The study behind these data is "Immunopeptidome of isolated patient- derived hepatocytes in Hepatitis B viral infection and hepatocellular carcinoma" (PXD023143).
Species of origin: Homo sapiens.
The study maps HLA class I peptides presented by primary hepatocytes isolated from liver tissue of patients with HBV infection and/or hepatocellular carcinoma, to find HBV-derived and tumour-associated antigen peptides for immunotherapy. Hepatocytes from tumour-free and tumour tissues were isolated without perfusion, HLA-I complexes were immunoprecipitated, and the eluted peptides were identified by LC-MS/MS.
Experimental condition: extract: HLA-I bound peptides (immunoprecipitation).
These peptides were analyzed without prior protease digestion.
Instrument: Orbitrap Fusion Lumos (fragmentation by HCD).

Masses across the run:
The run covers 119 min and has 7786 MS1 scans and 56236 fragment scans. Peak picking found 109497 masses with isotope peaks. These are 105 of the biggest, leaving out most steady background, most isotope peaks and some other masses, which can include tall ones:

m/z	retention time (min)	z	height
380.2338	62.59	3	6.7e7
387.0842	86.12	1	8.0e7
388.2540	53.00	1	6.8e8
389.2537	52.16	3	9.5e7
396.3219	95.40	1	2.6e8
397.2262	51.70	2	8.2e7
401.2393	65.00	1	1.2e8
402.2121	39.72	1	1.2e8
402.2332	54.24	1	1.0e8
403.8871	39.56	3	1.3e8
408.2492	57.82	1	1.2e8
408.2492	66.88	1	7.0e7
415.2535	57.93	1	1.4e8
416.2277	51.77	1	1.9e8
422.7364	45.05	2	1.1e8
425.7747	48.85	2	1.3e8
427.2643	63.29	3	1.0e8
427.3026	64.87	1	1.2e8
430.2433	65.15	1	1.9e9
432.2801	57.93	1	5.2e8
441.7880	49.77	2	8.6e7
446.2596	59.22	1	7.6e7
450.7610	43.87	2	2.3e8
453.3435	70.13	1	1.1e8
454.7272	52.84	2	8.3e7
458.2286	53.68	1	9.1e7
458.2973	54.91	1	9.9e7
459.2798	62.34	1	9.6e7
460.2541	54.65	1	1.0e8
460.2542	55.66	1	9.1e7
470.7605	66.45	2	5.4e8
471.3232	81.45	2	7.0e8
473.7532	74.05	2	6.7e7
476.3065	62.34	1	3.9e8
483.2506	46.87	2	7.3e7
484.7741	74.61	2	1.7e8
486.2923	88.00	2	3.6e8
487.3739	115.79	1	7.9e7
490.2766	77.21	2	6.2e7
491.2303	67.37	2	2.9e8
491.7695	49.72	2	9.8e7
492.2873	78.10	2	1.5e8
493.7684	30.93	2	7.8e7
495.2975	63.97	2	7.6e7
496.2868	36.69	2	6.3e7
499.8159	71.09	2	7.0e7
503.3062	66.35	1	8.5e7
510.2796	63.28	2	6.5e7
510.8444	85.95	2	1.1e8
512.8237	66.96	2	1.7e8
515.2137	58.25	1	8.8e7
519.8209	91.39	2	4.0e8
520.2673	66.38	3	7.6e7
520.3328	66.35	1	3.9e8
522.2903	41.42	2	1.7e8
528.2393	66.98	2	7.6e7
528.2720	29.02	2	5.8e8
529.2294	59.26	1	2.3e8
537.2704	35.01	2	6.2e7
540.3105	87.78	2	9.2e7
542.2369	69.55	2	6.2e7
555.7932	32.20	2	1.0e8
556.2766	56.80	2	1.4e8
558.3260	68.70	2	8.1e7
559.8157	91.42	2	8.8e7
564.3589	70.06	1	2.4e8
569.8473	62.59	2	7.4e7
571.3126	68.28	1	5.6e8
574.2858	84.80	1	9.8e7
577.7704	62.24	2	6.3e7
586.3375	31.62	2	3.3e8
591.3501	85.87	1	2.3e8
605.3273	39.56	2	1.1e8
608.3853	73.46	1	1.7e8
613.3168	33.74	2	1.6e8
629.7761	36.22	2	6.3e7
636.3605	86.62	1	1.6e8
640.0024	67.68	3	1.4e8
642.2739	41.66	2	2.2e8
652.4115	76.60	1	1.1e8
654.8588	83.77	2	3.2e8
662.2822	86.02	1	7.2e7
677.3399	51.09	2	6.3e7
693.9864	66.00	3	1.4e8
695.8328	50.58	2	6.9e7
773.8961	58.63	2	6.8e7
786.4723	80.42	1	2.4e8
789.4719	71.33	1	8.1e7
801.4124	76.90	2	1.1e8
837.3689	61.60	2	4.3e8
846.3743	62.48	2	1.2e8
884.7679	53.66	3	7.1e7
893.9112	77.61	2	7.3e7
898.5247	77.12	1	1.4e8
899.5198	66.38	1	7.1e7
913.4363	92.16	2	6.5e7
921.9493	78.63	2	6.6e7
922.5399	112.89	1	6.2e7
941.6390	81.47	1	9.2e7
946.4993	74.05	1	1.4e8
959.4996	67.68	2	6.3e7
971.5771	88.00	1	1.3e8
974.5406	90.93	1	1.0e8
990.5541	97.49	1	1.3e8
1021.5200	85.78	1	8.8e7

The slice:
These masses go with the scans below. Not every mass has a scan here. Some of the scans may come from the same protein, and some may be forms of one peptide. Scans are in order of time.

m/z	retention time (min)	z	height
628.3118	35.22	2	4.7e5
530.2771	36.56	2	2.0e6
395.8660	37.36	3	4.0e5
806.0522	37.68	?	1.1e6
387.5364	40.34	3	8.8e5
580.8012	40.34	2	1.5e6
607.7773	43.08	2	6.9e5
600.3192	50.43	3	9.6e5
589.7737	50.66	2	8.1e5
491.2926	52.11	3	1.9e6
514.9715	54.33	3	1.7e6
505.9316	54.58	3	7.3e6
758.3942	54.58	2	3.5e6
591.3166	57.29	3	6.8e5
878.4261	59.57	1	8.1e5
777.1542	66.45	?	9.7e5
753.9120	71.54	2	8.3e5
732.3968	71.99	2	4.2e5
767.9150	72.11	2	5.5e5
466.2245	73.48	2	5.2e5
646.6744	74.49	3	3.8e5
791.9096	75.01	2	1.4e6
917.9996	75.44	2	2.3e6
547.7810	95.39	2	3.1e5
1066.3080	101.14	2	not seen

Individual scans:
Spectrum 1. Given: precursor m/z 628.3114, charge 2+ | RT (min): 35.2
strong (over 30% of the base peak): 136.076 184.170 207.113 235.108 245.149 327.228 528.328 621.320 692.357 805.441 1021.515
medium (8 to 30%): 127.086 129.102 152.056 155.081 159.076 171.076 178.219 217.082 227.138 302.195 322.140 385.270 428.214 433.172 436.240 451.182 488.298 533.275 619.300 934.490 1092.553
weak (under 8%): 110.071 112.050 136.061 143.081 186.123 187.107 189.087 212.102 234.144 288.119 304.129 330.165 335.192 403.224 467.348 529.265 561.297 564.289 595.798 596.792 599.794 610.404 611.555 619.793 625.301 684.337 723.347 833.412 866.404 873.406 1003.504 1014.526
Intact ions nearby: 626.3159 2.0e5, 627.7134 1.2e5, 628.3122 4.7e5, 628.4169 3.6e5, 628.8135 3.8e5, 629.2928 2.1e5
Explained peaks: y2 +SK 234.144, y3 +T 335.192, y4 +T 436.240, y6 +GQ 621.320, y7 +A 692.357, y8 +I 805.441, y8 2+ 403.224, y9 +E 934.490, y10 +S 1021.515, y11 +A 1092.553, b2 +YA 235.108, b3 +S 322.140, b4 +E 451.182, y1-H2O 129.102, y10-H2O 1003.504, b3-H2O 304.129, b4-H2O 433.172, a2 207.113, p-NH3 2+ 619.793, internal AS 159.076, internal TS-H2O 171.076, internal TS 189.087, internal SE 217.082, internal ASE 288.119, internal SEI 330.165, imm Y 136.076
Possible peptides:
1. YASEIAGQTTSK	firm, 99%
Source protein: Short/branched chain specific acyl-CoA dehydrogenase, mitochondrial (ACADSB, P45954)

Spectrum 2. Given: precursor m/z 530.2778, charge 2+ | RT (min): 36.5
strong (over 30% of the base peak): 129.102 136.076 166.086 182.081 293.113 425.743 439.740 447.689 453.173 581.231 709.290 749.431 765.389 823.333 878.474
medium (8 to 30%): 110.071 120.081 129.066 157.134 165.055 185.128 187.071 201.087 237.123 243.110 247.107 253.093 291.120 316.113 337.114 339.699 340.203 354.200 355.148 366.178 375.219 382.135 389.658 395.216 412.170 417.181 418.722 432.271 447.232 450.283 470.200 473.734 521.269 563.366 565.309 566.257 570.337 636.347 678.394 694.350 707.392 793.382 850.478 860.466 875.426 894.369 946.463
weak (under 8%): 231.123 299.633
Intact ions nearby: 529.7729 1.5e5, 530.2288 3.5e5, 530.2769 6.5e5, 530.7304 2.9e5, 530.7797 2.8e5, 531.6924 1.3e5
Explained peaks: y1 +Y 182.081, y7 875.426, y8 +A 946.463, y8 2+ 473.734, b2 +IA 185.128, b4 +KH 450.283, b5 +I 563.366, b6 +D 678.394, b6 2+ 339.699, b7 +A 749.431, b7 2+ 375.219, b8 +E 878.474, b8 2+ 439.740, y2-H2O 293.113, b4-H2O 432.271, b8-H2O 860.466, a2 157.134, a8 850.478, p-H2O 2+ 521.269, internal DAE 316.113, internal HID 366.178, imm H 110.071, imm Y 136.076
Possible peptides:
1. IAKHIDAEY	firm, 99%
Source protein: Short/branched chain specific acyl-CoA dehydrogenase, mitochondrial (ACADSB, P45954)

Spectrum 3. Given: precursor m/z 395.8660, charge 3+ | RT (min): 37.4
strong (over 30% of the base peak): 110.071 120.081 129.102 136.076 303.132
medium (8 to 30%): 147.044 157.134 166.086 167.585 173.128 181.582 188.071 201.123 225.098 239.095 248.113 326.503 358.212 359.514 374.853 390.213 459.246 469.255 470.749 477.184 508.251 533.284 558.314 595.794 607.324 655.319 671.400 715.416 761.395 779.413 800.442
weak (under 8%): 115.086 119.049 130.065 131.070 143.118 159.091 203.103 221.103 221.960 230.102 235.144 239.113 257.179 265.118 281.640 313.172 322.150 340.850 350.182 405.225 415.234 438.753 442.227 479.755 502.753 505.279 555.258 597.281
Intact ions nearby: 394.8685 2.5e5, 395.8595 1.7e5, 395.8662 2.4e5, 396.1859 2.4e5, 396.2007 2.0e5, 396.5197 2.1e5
Explained peaks: y1 +F 166.086, y3 +RH 459.246, y4 +V 558.314, y5 +L 671.400, y6 +E 800.442, y7 2+ +H 469.255, y7 3+ 313.172, b7 2+ 442.227, b3-CH4SO 322.150, imm H 110.071, imm F 120.081
Possible peptides:
1. M(+15.99)THELVRHF	firm, 99%
Source protein: Tensin-1 (TNS1, Q9HBL0)

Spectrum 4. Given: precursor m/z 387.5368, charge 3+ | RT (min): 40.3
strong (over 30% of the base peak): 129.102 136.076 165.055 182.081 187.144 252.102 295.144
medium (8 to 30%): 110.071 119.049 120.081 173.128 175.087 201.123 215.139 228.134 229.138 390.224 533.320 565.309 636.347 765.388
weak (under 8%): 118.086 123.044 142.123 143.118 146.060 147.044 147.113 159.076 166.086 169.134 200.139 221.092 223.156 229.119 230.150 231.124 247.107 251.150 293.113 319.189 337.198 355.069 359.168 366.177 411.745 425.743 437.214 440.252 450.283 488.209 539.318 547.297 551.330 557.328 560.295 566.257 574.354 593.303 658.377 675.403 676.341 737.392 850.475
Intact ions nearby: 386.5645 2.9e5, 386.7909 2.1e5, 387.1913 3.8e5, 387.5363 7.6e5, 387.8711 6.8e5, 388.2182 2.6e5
Relative to scan 2, the neutral mass is about 101.05 Da heavier. The peaks in common include that scan's y1. Shifted by that mass, divided by the ion's charge: that scan's b4 to 551.330 (b5 here), b6 2+ to 390.224 (b7 2+ here), b7 to 850.475 (b8 here), b7 2+ to 425.743 (b8 2+ here).
Explained peaks: y1 +Y 182.081, b2 +TI 215.139, b5 +AKH 551.330, b7 2+ +ID 390.224, b8 +A 850.475, b8 2+ 425.743, y2-H2O 293.113, b5-H2O 533.320, a2 187.144, internal AKH 337.198, internal HID 366.177, internal HIDA 437.214, internal IAKH 450.283, imm H 110.071, imm Y 136.076
Possible peptides:
1. TIAKHIDAEY	firm, 99%
Source protein: Short/branched chain specific acyl-CoA dehydrogenase, mitochondrial (ACADSB, P45954)

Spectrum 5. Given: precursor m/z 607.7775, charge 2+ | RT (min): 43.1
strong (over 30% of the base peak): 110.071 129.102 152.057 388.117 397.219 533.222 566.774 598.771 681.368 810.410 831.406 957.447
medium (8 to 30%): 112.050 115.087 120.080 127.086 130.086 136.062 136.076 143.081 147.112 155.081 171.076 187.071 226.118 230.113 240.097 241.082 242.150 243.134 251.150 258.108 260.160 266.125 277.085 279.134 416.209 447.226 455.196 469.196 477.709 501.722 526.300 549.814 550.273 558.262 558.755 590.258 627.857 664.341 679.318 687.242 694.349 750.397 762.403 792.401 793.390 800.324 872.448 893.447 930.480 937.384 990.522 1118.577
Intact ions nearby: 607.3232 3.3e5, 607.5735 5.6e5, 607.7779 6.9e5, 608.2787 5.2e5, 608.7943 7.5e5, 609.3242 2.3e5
Explained peaks: y2 +QL 260.160, y3 +H 397.219, y6 +GNL 681.368, y7 +E 810.410, y8 +M(+15.99) 957.447, b2 +QE 258.108, y2-H2O 242.150, y2-NH3 243.134, y6-NH3 664.341, y7-H2O 792.401, y7-NH3 793.390, y8-CH4SO 893.447, b2-H2O 240.097, b2-NH3 241.082, b3-NH3 388.117, b6-H2O 687.242, b7-H2O 800.324, b8-H2O 937.384, b8-H2O 2+ 469.196, b9-H2O 2+ 533.222, a2 230.113, p-H2O 2+ 598.771, internal EG 187.071, internal LH 251.150, internal HQ 266.125, internal EM(+15.99) 277.085, imm H 110.071
Possible peptides:
1. QEM(+15.99)EGNLHQL	firm, 99%
Source protein: Prickle-like protein 2 (PRICKLE2, Q7Z3G6)

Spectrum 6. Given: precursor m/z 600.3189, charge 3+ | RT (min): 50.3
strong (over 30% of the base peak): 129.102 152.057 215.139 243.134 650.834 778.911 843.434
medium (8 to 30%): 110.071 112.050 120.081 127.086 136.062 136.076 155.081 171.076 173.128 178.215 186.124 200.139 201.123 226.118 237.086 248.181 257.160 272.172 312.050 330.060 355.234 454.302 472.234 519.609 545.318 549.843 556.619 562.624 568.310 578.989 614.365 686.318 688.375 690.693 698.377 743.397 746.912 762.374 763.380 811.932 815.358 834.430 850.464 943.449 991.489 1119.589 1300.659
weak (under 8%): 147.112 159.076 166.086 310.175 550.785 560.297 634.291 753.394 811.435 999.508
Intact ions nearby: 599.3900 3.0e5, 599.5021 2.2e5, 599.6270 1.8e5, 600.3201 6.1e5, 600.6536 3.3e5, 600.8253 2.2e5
Explained peaks: y2 +KY 310.175, y6 686.318, y7 +E 815.358, y8 +K 943.449, y8 2+ 472.234, y11 +PFI 1300.659, y11 2+ 650.834, y14 2+ +AGK 778.911, y14 3+ 519.609, y15 2+ +E 843.434, y15 3+ 562.624, b2 +LE 243.134, y14-CH4SO 2+ 746.912, y15-CH4SO 2+ 811.435, y15-H2O 2+ 834.430, a2 215.139, p-CH4SO 3+ 578.989, internal AGK 257.160, imm F 120.081, imm Y 136.076, y15-CH4SO 2+ isotope 811.932
Possible peptides:
1. LEAGKPFIKEASM(+15.99)AKY	firm, 99%
Source protein: Short/branched chain specific acyl-CoA dehydrogenase, mitochondrial (ACADSB, P45954)

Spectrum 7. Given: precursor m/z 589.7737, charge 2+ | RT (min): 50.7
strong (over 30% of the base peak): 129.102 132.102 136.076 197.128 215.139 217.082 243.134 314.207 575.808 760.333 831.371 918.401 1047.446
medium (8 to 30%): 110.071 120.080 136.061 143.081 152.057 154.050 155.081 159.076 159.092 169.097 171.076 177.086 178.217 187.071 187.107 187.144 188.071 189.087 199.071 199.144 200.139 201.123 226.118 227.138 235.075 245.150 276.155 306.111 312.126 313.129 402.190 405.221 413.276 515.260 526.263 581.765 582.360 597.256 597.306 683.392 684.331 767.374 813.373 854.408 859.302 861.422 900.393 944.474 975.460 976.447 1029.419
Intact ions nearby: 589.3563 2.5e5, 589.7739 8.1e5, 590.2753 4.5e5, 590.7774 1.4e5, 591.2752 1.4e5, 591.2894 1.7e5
Explained peaks: y1 +I 132.102, y8 944.474, b2 +SM(+15.99) 235.075, b3 +A 306.111, b6 +KYY 760.333, b7 +A 831.371, b8 +S 918.401, b9 +E 1047.446, y2-H2O 243.134, b2-CH4SO 171.076, b7-CH4SO 767.374, b8-CH4SO 854.408, b8-H2O 900.393, internal AKYY 526.263, imm Y 136.076
Possible peptides:
1. SM(+15.99)AKYYASEI	firm, 99%
Source protein: Short/branched chain specific acyl-CoA dehydrogenase, mitochondrial (ACADSB, P45954)

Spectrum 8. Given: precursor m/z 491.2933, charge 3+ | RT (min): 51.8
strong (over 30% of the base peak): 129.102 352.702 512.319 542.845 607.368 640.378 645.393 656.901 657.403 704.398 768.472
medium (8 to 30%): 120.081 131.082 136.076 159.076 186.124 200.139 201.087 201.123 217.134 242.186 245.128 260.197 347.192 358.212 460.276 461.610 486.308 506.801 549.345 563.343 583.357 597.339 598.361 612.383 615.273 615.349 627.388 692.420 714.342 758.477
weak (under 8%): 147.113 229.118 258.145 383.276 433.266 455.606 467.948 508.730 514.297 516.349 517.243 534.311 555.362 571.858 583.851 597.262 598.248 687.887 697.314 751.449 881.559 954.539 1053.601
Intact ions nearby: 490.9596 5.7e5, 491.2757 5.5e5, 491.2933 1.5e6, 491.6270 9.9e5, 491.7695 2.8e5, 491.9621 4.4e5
Explained peaks: y3 +KEA 347.192, y4 +I 460.276, y6 +PF 704.398, y6 2+ 352.702, b3 +RLL 383.276, b4 +E 512.319, b5 +A 583.357, b6 +G 640.378, b7 +K 768.472, b8 2+ +P 433.266, b9 2+ +F 506.801, b10 2+ +I 563.343, b11 2+ +K 627.388, y2-H2O 201.087, b7-NH3 751.449, a5 555.362, a6 612.383, internal PFI 358.212, internal KPFI 486.308, internal PFIKE 615.349, imm F 120.081
Possible peptides:
1. RLLEAGKPFIKEA	firm, 99%
Source protein: Short/branched chain specific acyl-CoA dehydrogenase, mitochondrial (ACADSB, P45954)

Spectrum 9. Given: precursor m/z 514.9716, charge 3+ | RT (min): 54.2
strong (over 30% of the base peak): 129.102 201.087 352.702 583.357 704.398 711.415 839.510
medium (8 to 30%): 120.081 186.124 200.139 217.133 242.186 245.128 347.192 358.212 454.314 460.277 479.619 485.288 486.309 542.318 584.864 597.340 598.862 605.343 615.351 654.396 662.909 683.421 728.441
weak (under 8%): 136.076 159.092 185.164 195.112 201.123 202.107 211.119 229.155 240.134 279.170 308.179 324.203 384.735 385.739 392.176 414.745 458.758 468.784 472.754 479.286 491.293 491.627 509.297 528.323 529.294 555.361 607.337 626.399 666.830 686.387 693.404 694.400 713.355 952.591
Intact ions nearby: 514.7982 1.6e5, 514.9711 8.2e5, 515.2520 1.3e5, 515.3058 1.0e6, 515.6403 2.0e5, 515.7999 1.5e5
Against scan 8, this peptide measures about 71.03 Da heavier. Shared peaks include scan 8's y3, y4, y6 and y6 2+. Shifted by that mass: scan 8's b3 to 454.314 (b4 here), b4 to 583.357 (b5 here), b5 to 654.396 (b6 here), b6 to 711.415 (b7 here), b7 to 839.510 (b8 here).
Explained peaks: y3 +KEA 347.192, y4 +I 460.277, y6 +PF 704.398, y6 2+ 352.702, y13 3+ 491.293, b4 454.314, b5 +E 583.357, b6 +A 654.396, b7 +G 711.415, b8 +K 839.510, b9 2+ +P 468.784, b10 2+ +F 542.318, b11 2+ +I 598.862, b12 2+ +K 662.909, y2-H2O 201.087, y6-H2O 686.387, b2-NH3 211.119, b3-NH3 324.203, b7-H2O 693.404, a5 555.361, a6 626.399, a7 683.421, p-NH3 3+ 509.297, internal GK 186.124, internal PF-CO 217.133, internal IK 242.186, internal PF 245.128, internal PFI 358.212, internal KPFI 486.309, internal PFIKE 615.351, imm F 120.081, y13 3+ isotope 491.627
Possible peptides:
1. ARLLEAGKPFIKEA	firm, 99%
Source protein: Short/branched chain specific acyl-CoA dehydrogenase, mitochondrial (ACADSB, P45954)

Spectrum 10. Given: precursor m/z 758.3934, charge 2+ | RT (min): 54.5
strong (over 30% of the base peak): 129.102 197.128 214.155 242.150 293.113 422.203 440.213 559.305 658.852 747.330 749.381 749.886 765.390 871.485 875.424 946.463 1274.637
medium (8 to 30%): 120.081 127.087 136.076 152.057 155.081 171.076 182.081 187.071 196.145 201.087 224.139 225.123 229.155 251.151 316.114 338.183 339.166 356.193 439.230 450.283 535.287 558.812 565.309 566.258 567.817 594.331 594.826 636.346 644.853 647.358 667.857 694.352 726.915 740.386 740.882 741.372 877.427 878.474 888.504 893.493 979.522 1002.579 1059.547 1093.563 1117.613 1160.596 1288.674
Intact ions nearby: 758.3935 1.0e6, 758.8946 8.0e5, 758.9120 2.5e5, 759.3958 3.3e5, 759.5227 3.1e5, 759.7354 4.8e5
Compared with scan 2, this peptide measures about 456.23 Da heavier. Shared peaks include that scan's y1, y7 and y8. Shifted by that mass, divided by the ion's charge: scan 2's b6 2+ to 567.817 (b10 2+ here), b8 2+ to 667.857 (b12 2+ here).
Explained peaks: y1 +Y 182.081, y6 747.330, y7 +K 875.424, y8 +A 946.463, y9 +I 1059.547, y10 +T 1160.596, y11 +N 1274.637, b2 +QL 242.150, b3 +N 356.193, b10 2+ 567.817, b12 2+ +AE 667.857, y2-H2O 293.113, b2-H2O 224.139, b2-NH3 225.123, b3-H2O 338.183, b3-NH3 339.166, b4-H2O 439.230, b4-NH3 440.213, b8-H2O 888.504, b9-NH3 1002.579, b10-H2O 2+ 558.812, b10-NH3 2+ 559.305, b11-H2O 2+ 594.331, b11-NH3 2+ 594.826, b12-H2O 2+ 658.852, a2 214.155, p-H2O 2+ 749.381, p-NH3 2+ 749.886, internal DA 187.071, internal AE 201.087, internal HI 251.151, internal DAE 316.114, internal IAKH 450.283, imm Y 136.076
Possible peptides:
1. QLNTIAKHIDAEY	firm, 99%
Source protein: Short/branched chain specific acyl-CoA dehydrogenase, mitochondrial (ACADSB, P45954)

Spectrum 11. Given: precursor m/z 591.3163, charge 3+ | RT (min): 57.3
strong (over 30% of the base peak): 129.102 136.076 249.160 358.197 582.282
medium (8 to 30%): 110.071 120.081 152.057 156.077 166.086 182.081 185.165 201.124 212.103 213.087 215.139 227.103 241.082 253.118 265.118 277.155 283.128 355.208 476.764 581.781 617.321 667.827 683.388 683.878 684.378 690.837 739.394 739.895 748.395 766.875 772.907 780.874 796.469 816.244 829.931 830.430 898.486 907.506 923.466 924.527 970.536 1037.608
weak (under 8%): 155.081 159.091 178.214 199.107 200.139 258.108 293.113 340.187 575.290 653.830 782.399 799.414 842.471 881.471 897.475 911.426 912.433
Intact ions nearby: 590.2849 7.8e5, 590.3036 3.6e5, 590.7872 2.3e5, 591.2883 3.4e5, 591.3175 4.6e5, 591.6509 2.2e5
Explained peaks: y1 +H 156.077, y3 +AK 355.208, y6 +NTI 683.388, y7 +L 796.469, y8 +Q 924.527, y9 +I 1037.608, y13 2+ 683.878, y14 2+ +E 748.395, y15 2+ +Y 829.931, b2 +IY 277.155, y8-NH3 907.506, y14-H2O 2+ 739.394, a2 249.160, internal EGA 258.108, imm H 110.071, imm Y 136.076, y13 2+ isotope 684.378, y14-H2O 2+ isotope 739.895, y15 2+ isotope 830.430
Possible peptides:
1. IYEGASNIQLNTIAKH	firm, 99%
Source protein: Short/branched chain specific acyl-CoA dehydrogenase, mitochondrial (ACADSB, P45954)

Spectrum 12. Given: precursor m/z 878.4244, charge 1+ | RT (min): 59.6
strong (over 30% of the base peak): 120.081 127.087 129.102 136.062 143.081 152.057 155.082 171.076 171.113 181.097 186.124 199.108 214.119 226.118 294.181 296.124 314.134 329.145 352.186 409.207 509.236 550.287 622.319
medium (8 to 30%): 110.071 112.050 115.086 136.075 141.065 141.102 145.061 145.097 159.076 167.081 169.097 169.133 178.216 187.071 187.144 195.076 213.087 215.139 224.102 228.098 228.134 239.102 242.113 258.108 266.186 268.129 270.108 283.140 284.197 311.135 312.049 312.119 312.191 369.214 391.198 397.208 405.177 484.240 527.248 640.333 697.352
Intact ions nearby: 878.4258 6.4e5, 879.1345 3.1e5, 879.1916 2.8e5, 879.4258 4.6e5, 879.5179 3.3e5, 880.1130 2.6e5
Explained peaks: y2 +GY 239.102, y3 +I 352.186, y5 +PT 550.287, b2 +NV 214.119, b3 +D 329.145, b5 +PT 527.248, b6 +I 640.333, b7 +G 697.352, b5-H2O 509.236, b6-H2O 622.319, a2 186.124, internal PTI-H2O 294.181, internal DPT-H2O 296.124, internal PTI 312.191, internal DPT 314.134, internal PTIG 369.214, imm Y 136.075
Possible peptides:
1. NVDPTIGY	firm, 99%
Source protein: Short/branched chain specific acyl-CoA dehydrogenase, mitochondrial (ACADSB, P45954)

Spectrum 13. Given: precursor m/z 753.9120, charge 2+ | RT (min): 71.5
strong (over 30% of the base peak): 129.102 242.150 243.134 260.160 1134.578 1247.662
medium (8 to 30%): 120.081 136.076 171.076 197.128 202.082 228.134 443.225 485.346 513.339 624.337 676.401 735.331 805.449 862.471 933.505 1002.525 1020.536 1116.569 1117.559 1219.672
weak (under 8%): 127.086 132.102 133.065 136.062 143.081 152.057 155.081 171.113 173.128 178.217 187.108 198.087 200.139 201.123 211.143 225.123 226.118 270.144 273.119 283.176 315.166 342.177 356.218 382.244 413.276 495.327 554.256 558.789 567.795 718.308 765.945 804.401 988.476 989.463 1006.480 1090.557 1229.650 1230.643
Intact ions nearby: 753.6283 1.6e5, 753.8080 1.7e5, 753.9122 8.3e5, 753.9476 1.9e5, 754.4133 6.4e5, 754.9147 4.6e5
Explained peaks: y1 +L 132.102, y2 +Q 260.160, b5 513.339, b6 +Y 676.401, b7 +E 805.449, b8 +G 862.471, b9 +A 933.505, b10 +S 1020.536, b11 +N 1134.578, b11 2+ 567.795, b12 +I 1247.662, b12 2+ 624.337, y2-H2O 242.150, y2-NH3 243.134, y3-NH3 356.218, b4-H2O 382.244, b5-H2O 495.327, b10-H2O 1002.525, b11-H2O 1116.569, b11-NH3 1117.559, b11-H2O 2+ 558.789, b12-H2O 1229.650, b12-NH3 1230.643, a5 485.346, a12 1219.672, internal IG 171.113, internal NI-CO 200.139, internal SN 202.082, internal NI 228.134, internal ASN 273.119, internal SNI 315.166, internal SNIQ 443.225, imm Y 136.076
Possible peptides:
1. KIGTIYEGASNIQL	firm, 99%
Source protein: Short/branched chain specific acyl-CoA dehydrogenase, mitochondrial (ACADSB, P45954)

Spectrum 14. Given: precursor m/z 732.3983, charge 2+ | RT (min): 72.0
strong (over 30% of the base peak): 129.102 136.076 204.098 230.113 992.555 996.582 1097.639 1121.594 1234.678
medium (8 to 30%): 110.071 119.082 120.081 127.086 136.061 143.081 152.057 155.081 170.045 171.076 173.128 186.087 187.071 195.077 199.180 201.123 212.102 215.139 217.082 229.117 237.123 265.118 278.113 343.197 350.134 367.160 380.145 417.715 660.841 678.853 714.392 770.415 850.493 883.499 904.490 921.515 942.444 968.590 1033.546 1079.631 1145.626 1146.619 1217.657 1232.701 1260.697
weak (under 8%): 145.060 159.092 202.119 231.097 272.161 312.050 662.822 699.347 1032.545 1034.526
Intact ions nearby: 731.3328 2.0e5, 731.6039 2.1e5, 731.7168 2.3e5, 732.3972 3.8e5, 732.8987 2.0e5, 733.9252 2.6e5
Explained peaks: y2 +NA 204.098, y3 +Y 367.160, y8 921.515, y9 +A 992.555, y10 +E 1121.594, y11 +L 1234.678, b2 +TQ 230.113, b3 +L 343.197, b7 770.415, b8 +L 883.499, b9 +L 996.582, b10 +T 1097.639, b11 +Y 1260.697, y2-H2O 186.087, y2-NH3 187.071, y3-NH3 350.134, y8-NH3 904.490, y11-NH3 1217.657, b2-H2O 212.102, a2 202.119, a9 968.590, a11 1232.701, internal AA 143.081, internal LT 215.139, internal TY-CO 237.123, internal TY 265.118, internal YN 278.113, imm Y 136.076
Possible peptides:
1. TQLEAARLLTYNA	firm, 99%
Source protein: Short/branched chain specific acyl-CoA dehydrogenase, mitochondrial (ACADSB, P45954)

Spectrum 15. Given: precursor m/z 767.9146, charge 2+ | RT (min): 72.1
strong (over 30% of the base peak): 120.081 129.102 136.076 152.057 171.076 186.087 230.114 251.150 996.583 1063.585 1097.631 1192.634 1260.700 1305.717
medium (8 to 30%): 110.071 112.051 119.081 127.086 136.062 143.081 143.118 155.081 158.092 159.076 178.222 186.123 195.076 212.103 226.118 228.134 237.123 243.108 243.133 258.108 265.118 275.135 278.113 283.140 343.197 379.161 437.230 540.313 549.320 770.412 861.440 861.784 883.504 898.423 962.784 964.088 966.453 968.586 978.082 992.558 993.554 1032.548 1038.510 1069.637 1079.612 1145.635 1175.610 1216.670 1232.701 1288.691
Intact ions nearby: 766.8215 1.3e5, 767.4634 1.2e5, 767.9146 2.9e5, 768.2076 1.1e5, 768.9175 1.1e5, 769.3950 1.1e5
Relative to scan 14, this peptide measures about 71.03 Da heavier. Shared peaks include scan 14's b2, b3, b7, b8, b9, b10 and b11. Moved by the same mass: scan 14's y2 to 275.135 (y3 here), y8 to 992.558 (y9 here), y9 to 1063.585 (y10 here), y10 to 1192.634 (y11 here), y11 to 1305.717 (y12 here).
Explained peaks: y3 +NAA 275.135, y9 992.558, y10 +A 1063.585, y11 +E 1192.634, y12 +L 1305.717, b2 +TQ 230.114, b3 +L 343.197, b7 770.412, b8 +L 883.504, b9 +L 996.583, b10 +T 1097.631, b10 2+ 549.320, b11 +Y 1260.700, y2-H2O 143.081, y3-NH3 258.108, y11-NH3 1175.610, y12-NH3 1288.691, b2-H2O 212.103, b10-H2O 1079.612, b10-H2O 2+ 540.313, a9 968.586, a10 1069.637, a11 1232.701, internal NA-CO 158.092, internal NA 186.087, internal TY-CO 237.123, internal LE 243.133, internal TY 265.118, internal YN 278.113, internal TYN 379.161, imm Y 136.076, y9 isotope 993.554
Possible peptides:
1. TQLEAARLLTYNAA	firm, 99%
Source protein: Short/branched chain specific acyl-CoA dehydrogenase, mitochondrial (ACADSB, P45954)

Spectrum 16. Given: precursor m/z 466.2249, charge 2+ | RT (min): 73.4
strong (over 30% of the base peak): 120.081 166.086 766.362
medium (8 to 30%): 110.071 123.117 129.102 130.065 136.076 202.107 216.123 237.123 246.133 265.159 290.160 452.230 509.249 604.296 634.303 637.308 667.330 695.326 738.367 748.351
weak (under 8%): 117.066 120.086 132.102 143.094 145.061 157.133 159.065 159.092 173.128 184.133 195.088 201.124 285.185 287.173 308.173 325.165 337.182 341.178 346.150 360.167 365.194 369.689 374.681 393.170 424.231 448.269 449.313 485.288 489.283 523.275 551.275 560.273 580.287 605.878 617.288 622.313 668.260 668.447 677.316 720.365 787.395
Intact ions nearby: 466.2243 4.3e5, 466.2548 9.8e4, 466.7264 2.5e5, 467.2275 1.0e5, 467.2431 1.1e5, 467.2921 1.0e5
Explained peaks: y1 +F 166.086, y2 +A 237.123, y5 +HGW 617.288, y7 +GL 787.395, b2 +GS 145.061, b5 +GLH 452.230, b6 +G 509.249, b7 +W 695.326, b8 +A 766.362, b7-H2O 677.316, b8-H2O 748.351, b8-H2O 2+ 374.681, a2 117.066, a5 424.231, a7 667.330, a8 738.367, internal HG 195.088, internal GLH 308.173, internal GLHG 365.194, imm H 110.071, imm F 120.081, imm W 159.092
Possible peptides:
1. GSGLHGWAF	firm, 99%
Source protein: Elongation factor 2 (EEF2, P13639)

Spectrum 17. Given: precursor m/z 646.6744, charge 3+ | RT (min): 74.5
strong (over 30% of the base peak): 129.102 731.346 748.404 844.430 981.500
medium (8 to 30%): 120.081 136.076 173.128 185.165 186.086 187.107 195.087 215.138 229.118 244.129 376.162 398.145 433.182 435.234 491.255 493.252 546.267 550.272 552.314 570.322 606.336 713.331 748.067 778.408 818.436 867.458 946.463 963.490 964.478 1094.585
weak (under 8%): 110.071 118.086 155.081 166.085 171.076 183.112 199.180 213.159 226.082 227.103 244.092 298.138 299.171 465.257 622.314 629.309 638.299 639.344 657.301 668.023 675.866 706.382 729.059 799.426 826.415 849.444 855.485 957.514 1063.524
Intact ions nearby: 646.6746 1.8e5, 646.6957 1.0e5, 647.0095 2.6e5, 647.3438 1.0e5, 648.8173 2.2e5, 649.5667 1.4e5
Explained peaks: y3 +HGY 376.162, y4 +G 433.182, y5 +I 546.267, y7 +GQ 731.346, y8 +L 844.430, y9 +I 957.514, b2 +EN 244.092, b5 +VKV 570.322, b8 +PEA 867.458, b9 +N 981.500, b9 2+ 491.255, b10 +I 1094.585, y6-NH3 657.301, b2-H2O 226.082, b5-H2O 552.314, b7-H2O 778.408, b8-H2O 849.444, b9-H2O 963.490, b9-NH3 964.478, internal AN 186.086, internal GH 195.087, internal PE 227.103, internal PEA 298.138, internal ANI 299.171, imm H 110.071, imm Y 136.076
Possible peptides:
1. ENVKVPEANILGQIGHGY	firm, 99%
Source protein: Short/branched chain specific acyl-CoA dehydrogenase, mitochondrial (ACADSB, P45954)

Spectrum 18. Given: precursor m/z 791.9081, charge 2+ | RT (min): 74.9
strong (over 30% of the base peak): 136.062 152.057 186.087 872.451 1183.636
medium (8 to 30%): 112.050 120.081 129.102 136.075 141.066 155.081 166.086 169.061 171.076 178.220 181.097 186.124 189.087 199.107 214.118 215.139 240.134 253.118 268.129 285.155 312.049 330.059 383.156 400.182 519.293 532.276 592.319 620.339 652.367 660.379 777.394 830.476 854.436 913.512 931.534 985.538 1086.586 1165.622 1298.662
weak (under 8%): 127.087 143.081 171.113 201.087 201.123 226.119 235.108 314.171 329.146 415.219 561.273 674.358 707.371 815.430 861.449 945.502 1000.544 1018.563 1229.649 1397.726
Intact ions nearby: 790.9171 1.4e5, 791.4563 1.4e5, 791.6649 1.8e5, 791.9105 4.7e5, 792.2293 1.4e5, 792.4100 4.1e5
Explained peaks: y1 +F 166.086, y2 +S 253.118, y6 652.367, y7 +Y 815.430, y8 +G 872.451, y9 +I 985.538, y10 +T 1086.586, y11 +P 1183.636, y11 2+ 592.319, y12 +D 1298.662, y13 +V 1397.726, b2 +AN 186.087, b3 +V 285.155, b4 +D 400.182, b12 1229.649, y2-H2O 235.108, y8-H2O 854.436, y11-H2O 1165.622, b2-NH3 169.061, b3-NH3 268.129, b4-NH3 383.156, internal TS-H2O 171.076, internal IG 171.113, internal PT-H2O 181.097, internal KG 186.124, internal TS 189.087, internal PT 199.107, internal NV 214.118, internal TI 215.139, internal NVD 329.146, internal PTIGY 532.276, imm F 120.081, imm Y 136.075
Possible peptides:
1. ANVDPTIGYKGITSF	firm, 99%
Source protein: Short/branched chain specific acyl-CoA dehydrogenase, mitochondrial (ACADSB, P45954)

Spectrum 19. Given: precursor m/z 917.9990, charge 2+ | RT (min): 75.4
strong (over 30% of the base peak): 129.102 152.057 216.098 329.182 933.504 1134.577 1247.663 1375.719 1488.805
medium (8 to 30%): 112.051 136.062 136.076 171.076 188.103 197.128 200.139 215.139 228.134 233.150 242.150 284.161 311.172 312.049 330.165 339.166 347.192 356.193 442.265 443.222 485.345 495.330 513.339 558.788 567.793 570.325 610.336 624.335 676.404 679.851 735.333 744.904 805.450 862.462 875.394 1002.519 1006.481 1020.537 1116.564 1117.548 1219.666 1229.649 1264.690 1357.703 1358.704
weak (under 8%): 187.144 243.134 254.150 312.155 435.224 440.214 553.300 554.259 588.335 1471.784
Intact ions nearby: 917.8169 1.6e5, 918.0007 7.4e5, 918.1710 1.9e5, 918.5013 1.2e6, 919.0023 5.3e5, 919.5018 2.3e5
Compared with scan 13, the neutral mass is about 328.17 Da heavier. The peaks in common include scan 13's b7, b8, b9, b10, b11, b11 2+, b12 and b12 2+. Moved by the same mass: scan 13's y2 to 588.335 (y5 here).
Explained peaks: y2 +TI 233.150, y3 +N 347.192, y5 +QL 588.335, b5 513.339, b6 +Y 676.404, b7 +E 805.450, b8 +G 862.462, b9 +A 933.504, b10 +S 1020.537, b11 +N 1134.577, b11 2+ 567.793, b12 +I 1247.663, b12 2+ 624.335, b13 +Q 1375.719, b14 +L 1488.805, b14 2+ 744.904, y2-H2O 215.139, y3-H2O 329.182, y3-NH3 330.165, y4-H2O 442.265, y5-H2O 570.325, b5-H2O 495.330, b10-H2O 1002.519, b11-H2O 1116.564, b11-NH3 1117.548, b11-H2O 2+ 558.788, b12-H2O 1229.649, b13-H2O 1357.703, b13-NH3 1358.704, b13-NH3 2+ 679.851, b14-NH3 1471.784, a5 485.345, a12 1219.666, internal NT-CO 188.103, internal NI-CO 200.139, internal NT 216.098, internal NI 228.134, internal IQ 242.150, internal NIQ 356.193, internal GTIY 435.224, internal SNIQ 443.222, imm Y 136.076
Possible peptides:
1. KIGTIYEGASNIQLNTI	firm, 99%
Source protein: Short/branched chain specific acyl-CoA dehydrogenase, mitochondrial (ACADSB, P45954)

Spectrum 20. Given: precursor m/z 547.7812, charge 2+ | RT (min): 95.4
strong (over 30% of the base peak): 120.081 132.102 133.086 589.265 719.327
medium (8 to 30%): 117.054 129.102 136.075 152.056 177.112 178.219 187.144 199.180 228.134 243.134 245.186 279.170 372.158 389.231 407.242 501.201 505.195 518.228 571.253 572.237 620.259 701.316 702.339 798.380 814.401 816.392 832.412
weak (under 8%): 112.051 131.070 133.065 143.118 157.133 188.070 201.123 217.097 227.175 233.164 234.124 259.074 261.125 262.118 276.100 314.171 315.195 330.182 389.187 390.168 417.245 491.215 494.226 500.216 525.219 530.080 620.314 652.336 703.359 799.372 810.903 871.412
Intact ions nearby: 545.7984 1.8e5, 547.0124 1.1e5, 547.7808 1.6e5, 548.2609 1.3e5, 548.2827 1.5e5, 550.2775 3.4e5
Explained peaks: y1 +L 132.102, y2 +F 279.170, b2 +QM(+15.99) 276.100, b3 +L 389.187, b4 +E 518.228, b5 +A 589.265, b7 +LN 816.392, b2-NH3 259.074, b3-NH3 372.158, b4-H2O 500.216, b4-NH3 501.201, b5-H2O 571.253, b5-NH3 572.237, b7-H2O 798.380, b7-NH3 799.372, internal LEA 314.171, internal M(+15.99)LE 390.168, imm F 120.081
Possible peptides:
1. QM(+15.99)LEALNFL	firm, 99%
Source protein: Serine/threonine-protein kinase 10 (STK10, O94804)

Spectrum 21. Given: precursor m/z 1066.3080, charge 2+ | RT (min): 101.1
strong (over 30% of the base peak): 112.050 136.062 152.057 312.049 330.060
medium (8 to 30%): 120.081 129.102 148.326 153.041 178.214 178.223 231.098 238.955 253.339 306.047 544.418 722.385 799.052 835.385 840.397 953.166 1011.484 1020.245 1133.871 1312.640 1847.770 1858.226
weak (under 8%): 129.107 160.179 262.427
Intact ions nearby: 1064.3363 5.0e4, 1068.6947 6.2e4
Explained peaks: none
Possible peptides: none found

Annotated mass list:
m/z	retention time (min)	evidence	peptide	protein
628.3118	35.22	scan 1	YASEIAGQTTSK	ACADSB
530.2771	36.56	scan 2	IAKHIDAEY	ACADSB
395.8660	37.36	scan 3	M(+15.99)THELVRHF	TNS1
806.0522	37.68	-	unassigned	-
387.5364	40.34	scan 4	TIAKHIDAEY	ACADSB
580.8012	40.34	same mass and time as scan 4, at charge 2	TIAKHIDAEY	ACADSB
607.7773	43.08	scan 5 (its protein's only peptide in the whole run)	QEM(+15.99)EGNLHQL	PRICKLE2 (rests on one peptide)
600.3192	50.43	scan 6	LEAGKPFIKEASM(+15.99)AKY	ACADSB
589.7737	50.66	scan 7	SM(+15.99)AKYYASEI	ACADSB
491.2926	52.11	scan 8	RLLEAGKPFIKEA	ACADSB
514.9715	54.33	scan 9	ARLLEAGKPFIKEA	ACADSB
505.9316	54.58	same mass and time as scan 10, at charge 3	QLNTIAKHIDAEY	ACADSB
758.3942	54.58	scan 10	QLNTIAKHIDAEY	ACADSB
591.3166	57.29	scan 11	IYEGASNIQLNTIAKH	ACADSB
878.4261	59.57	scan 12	NVDPTIGY	ACADSB
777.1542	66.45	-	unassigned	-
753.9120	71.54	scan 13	KIGTIYEGASNIQL	ACADSB
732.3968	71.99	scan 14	TQLEAARLLTYNA	ACADSB
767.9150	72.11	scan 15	TQLEAARLLTYNAA	ACADSB
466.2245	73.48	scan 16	GSGLHGWAF	EEF2
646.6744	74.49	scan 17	ENVKVPEANILGQIGHGY	ACADSB
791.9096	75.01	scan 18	ANVDPTIGYKGITSF	ACADSB
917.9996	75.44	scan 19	KIGTIYEGASNIQLNTI	ACADSB
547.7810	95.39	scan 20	QM(+15.99)LEALNFL	STK10
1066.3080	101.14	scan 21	unassigned	-

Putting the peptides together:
- Scans 1, 2, 4, 6, 7, 8, 9, 10, 11, 12, 13, 14, 15, 17, 18 and 19: 16 peptides of Short/branched chain specific acyl-CoA dehydrogenase, mitochondrial (ACADSB, P45954). These scans cover residues 221-235, 266-283, 341-384 and 408-432 of its 432 residues.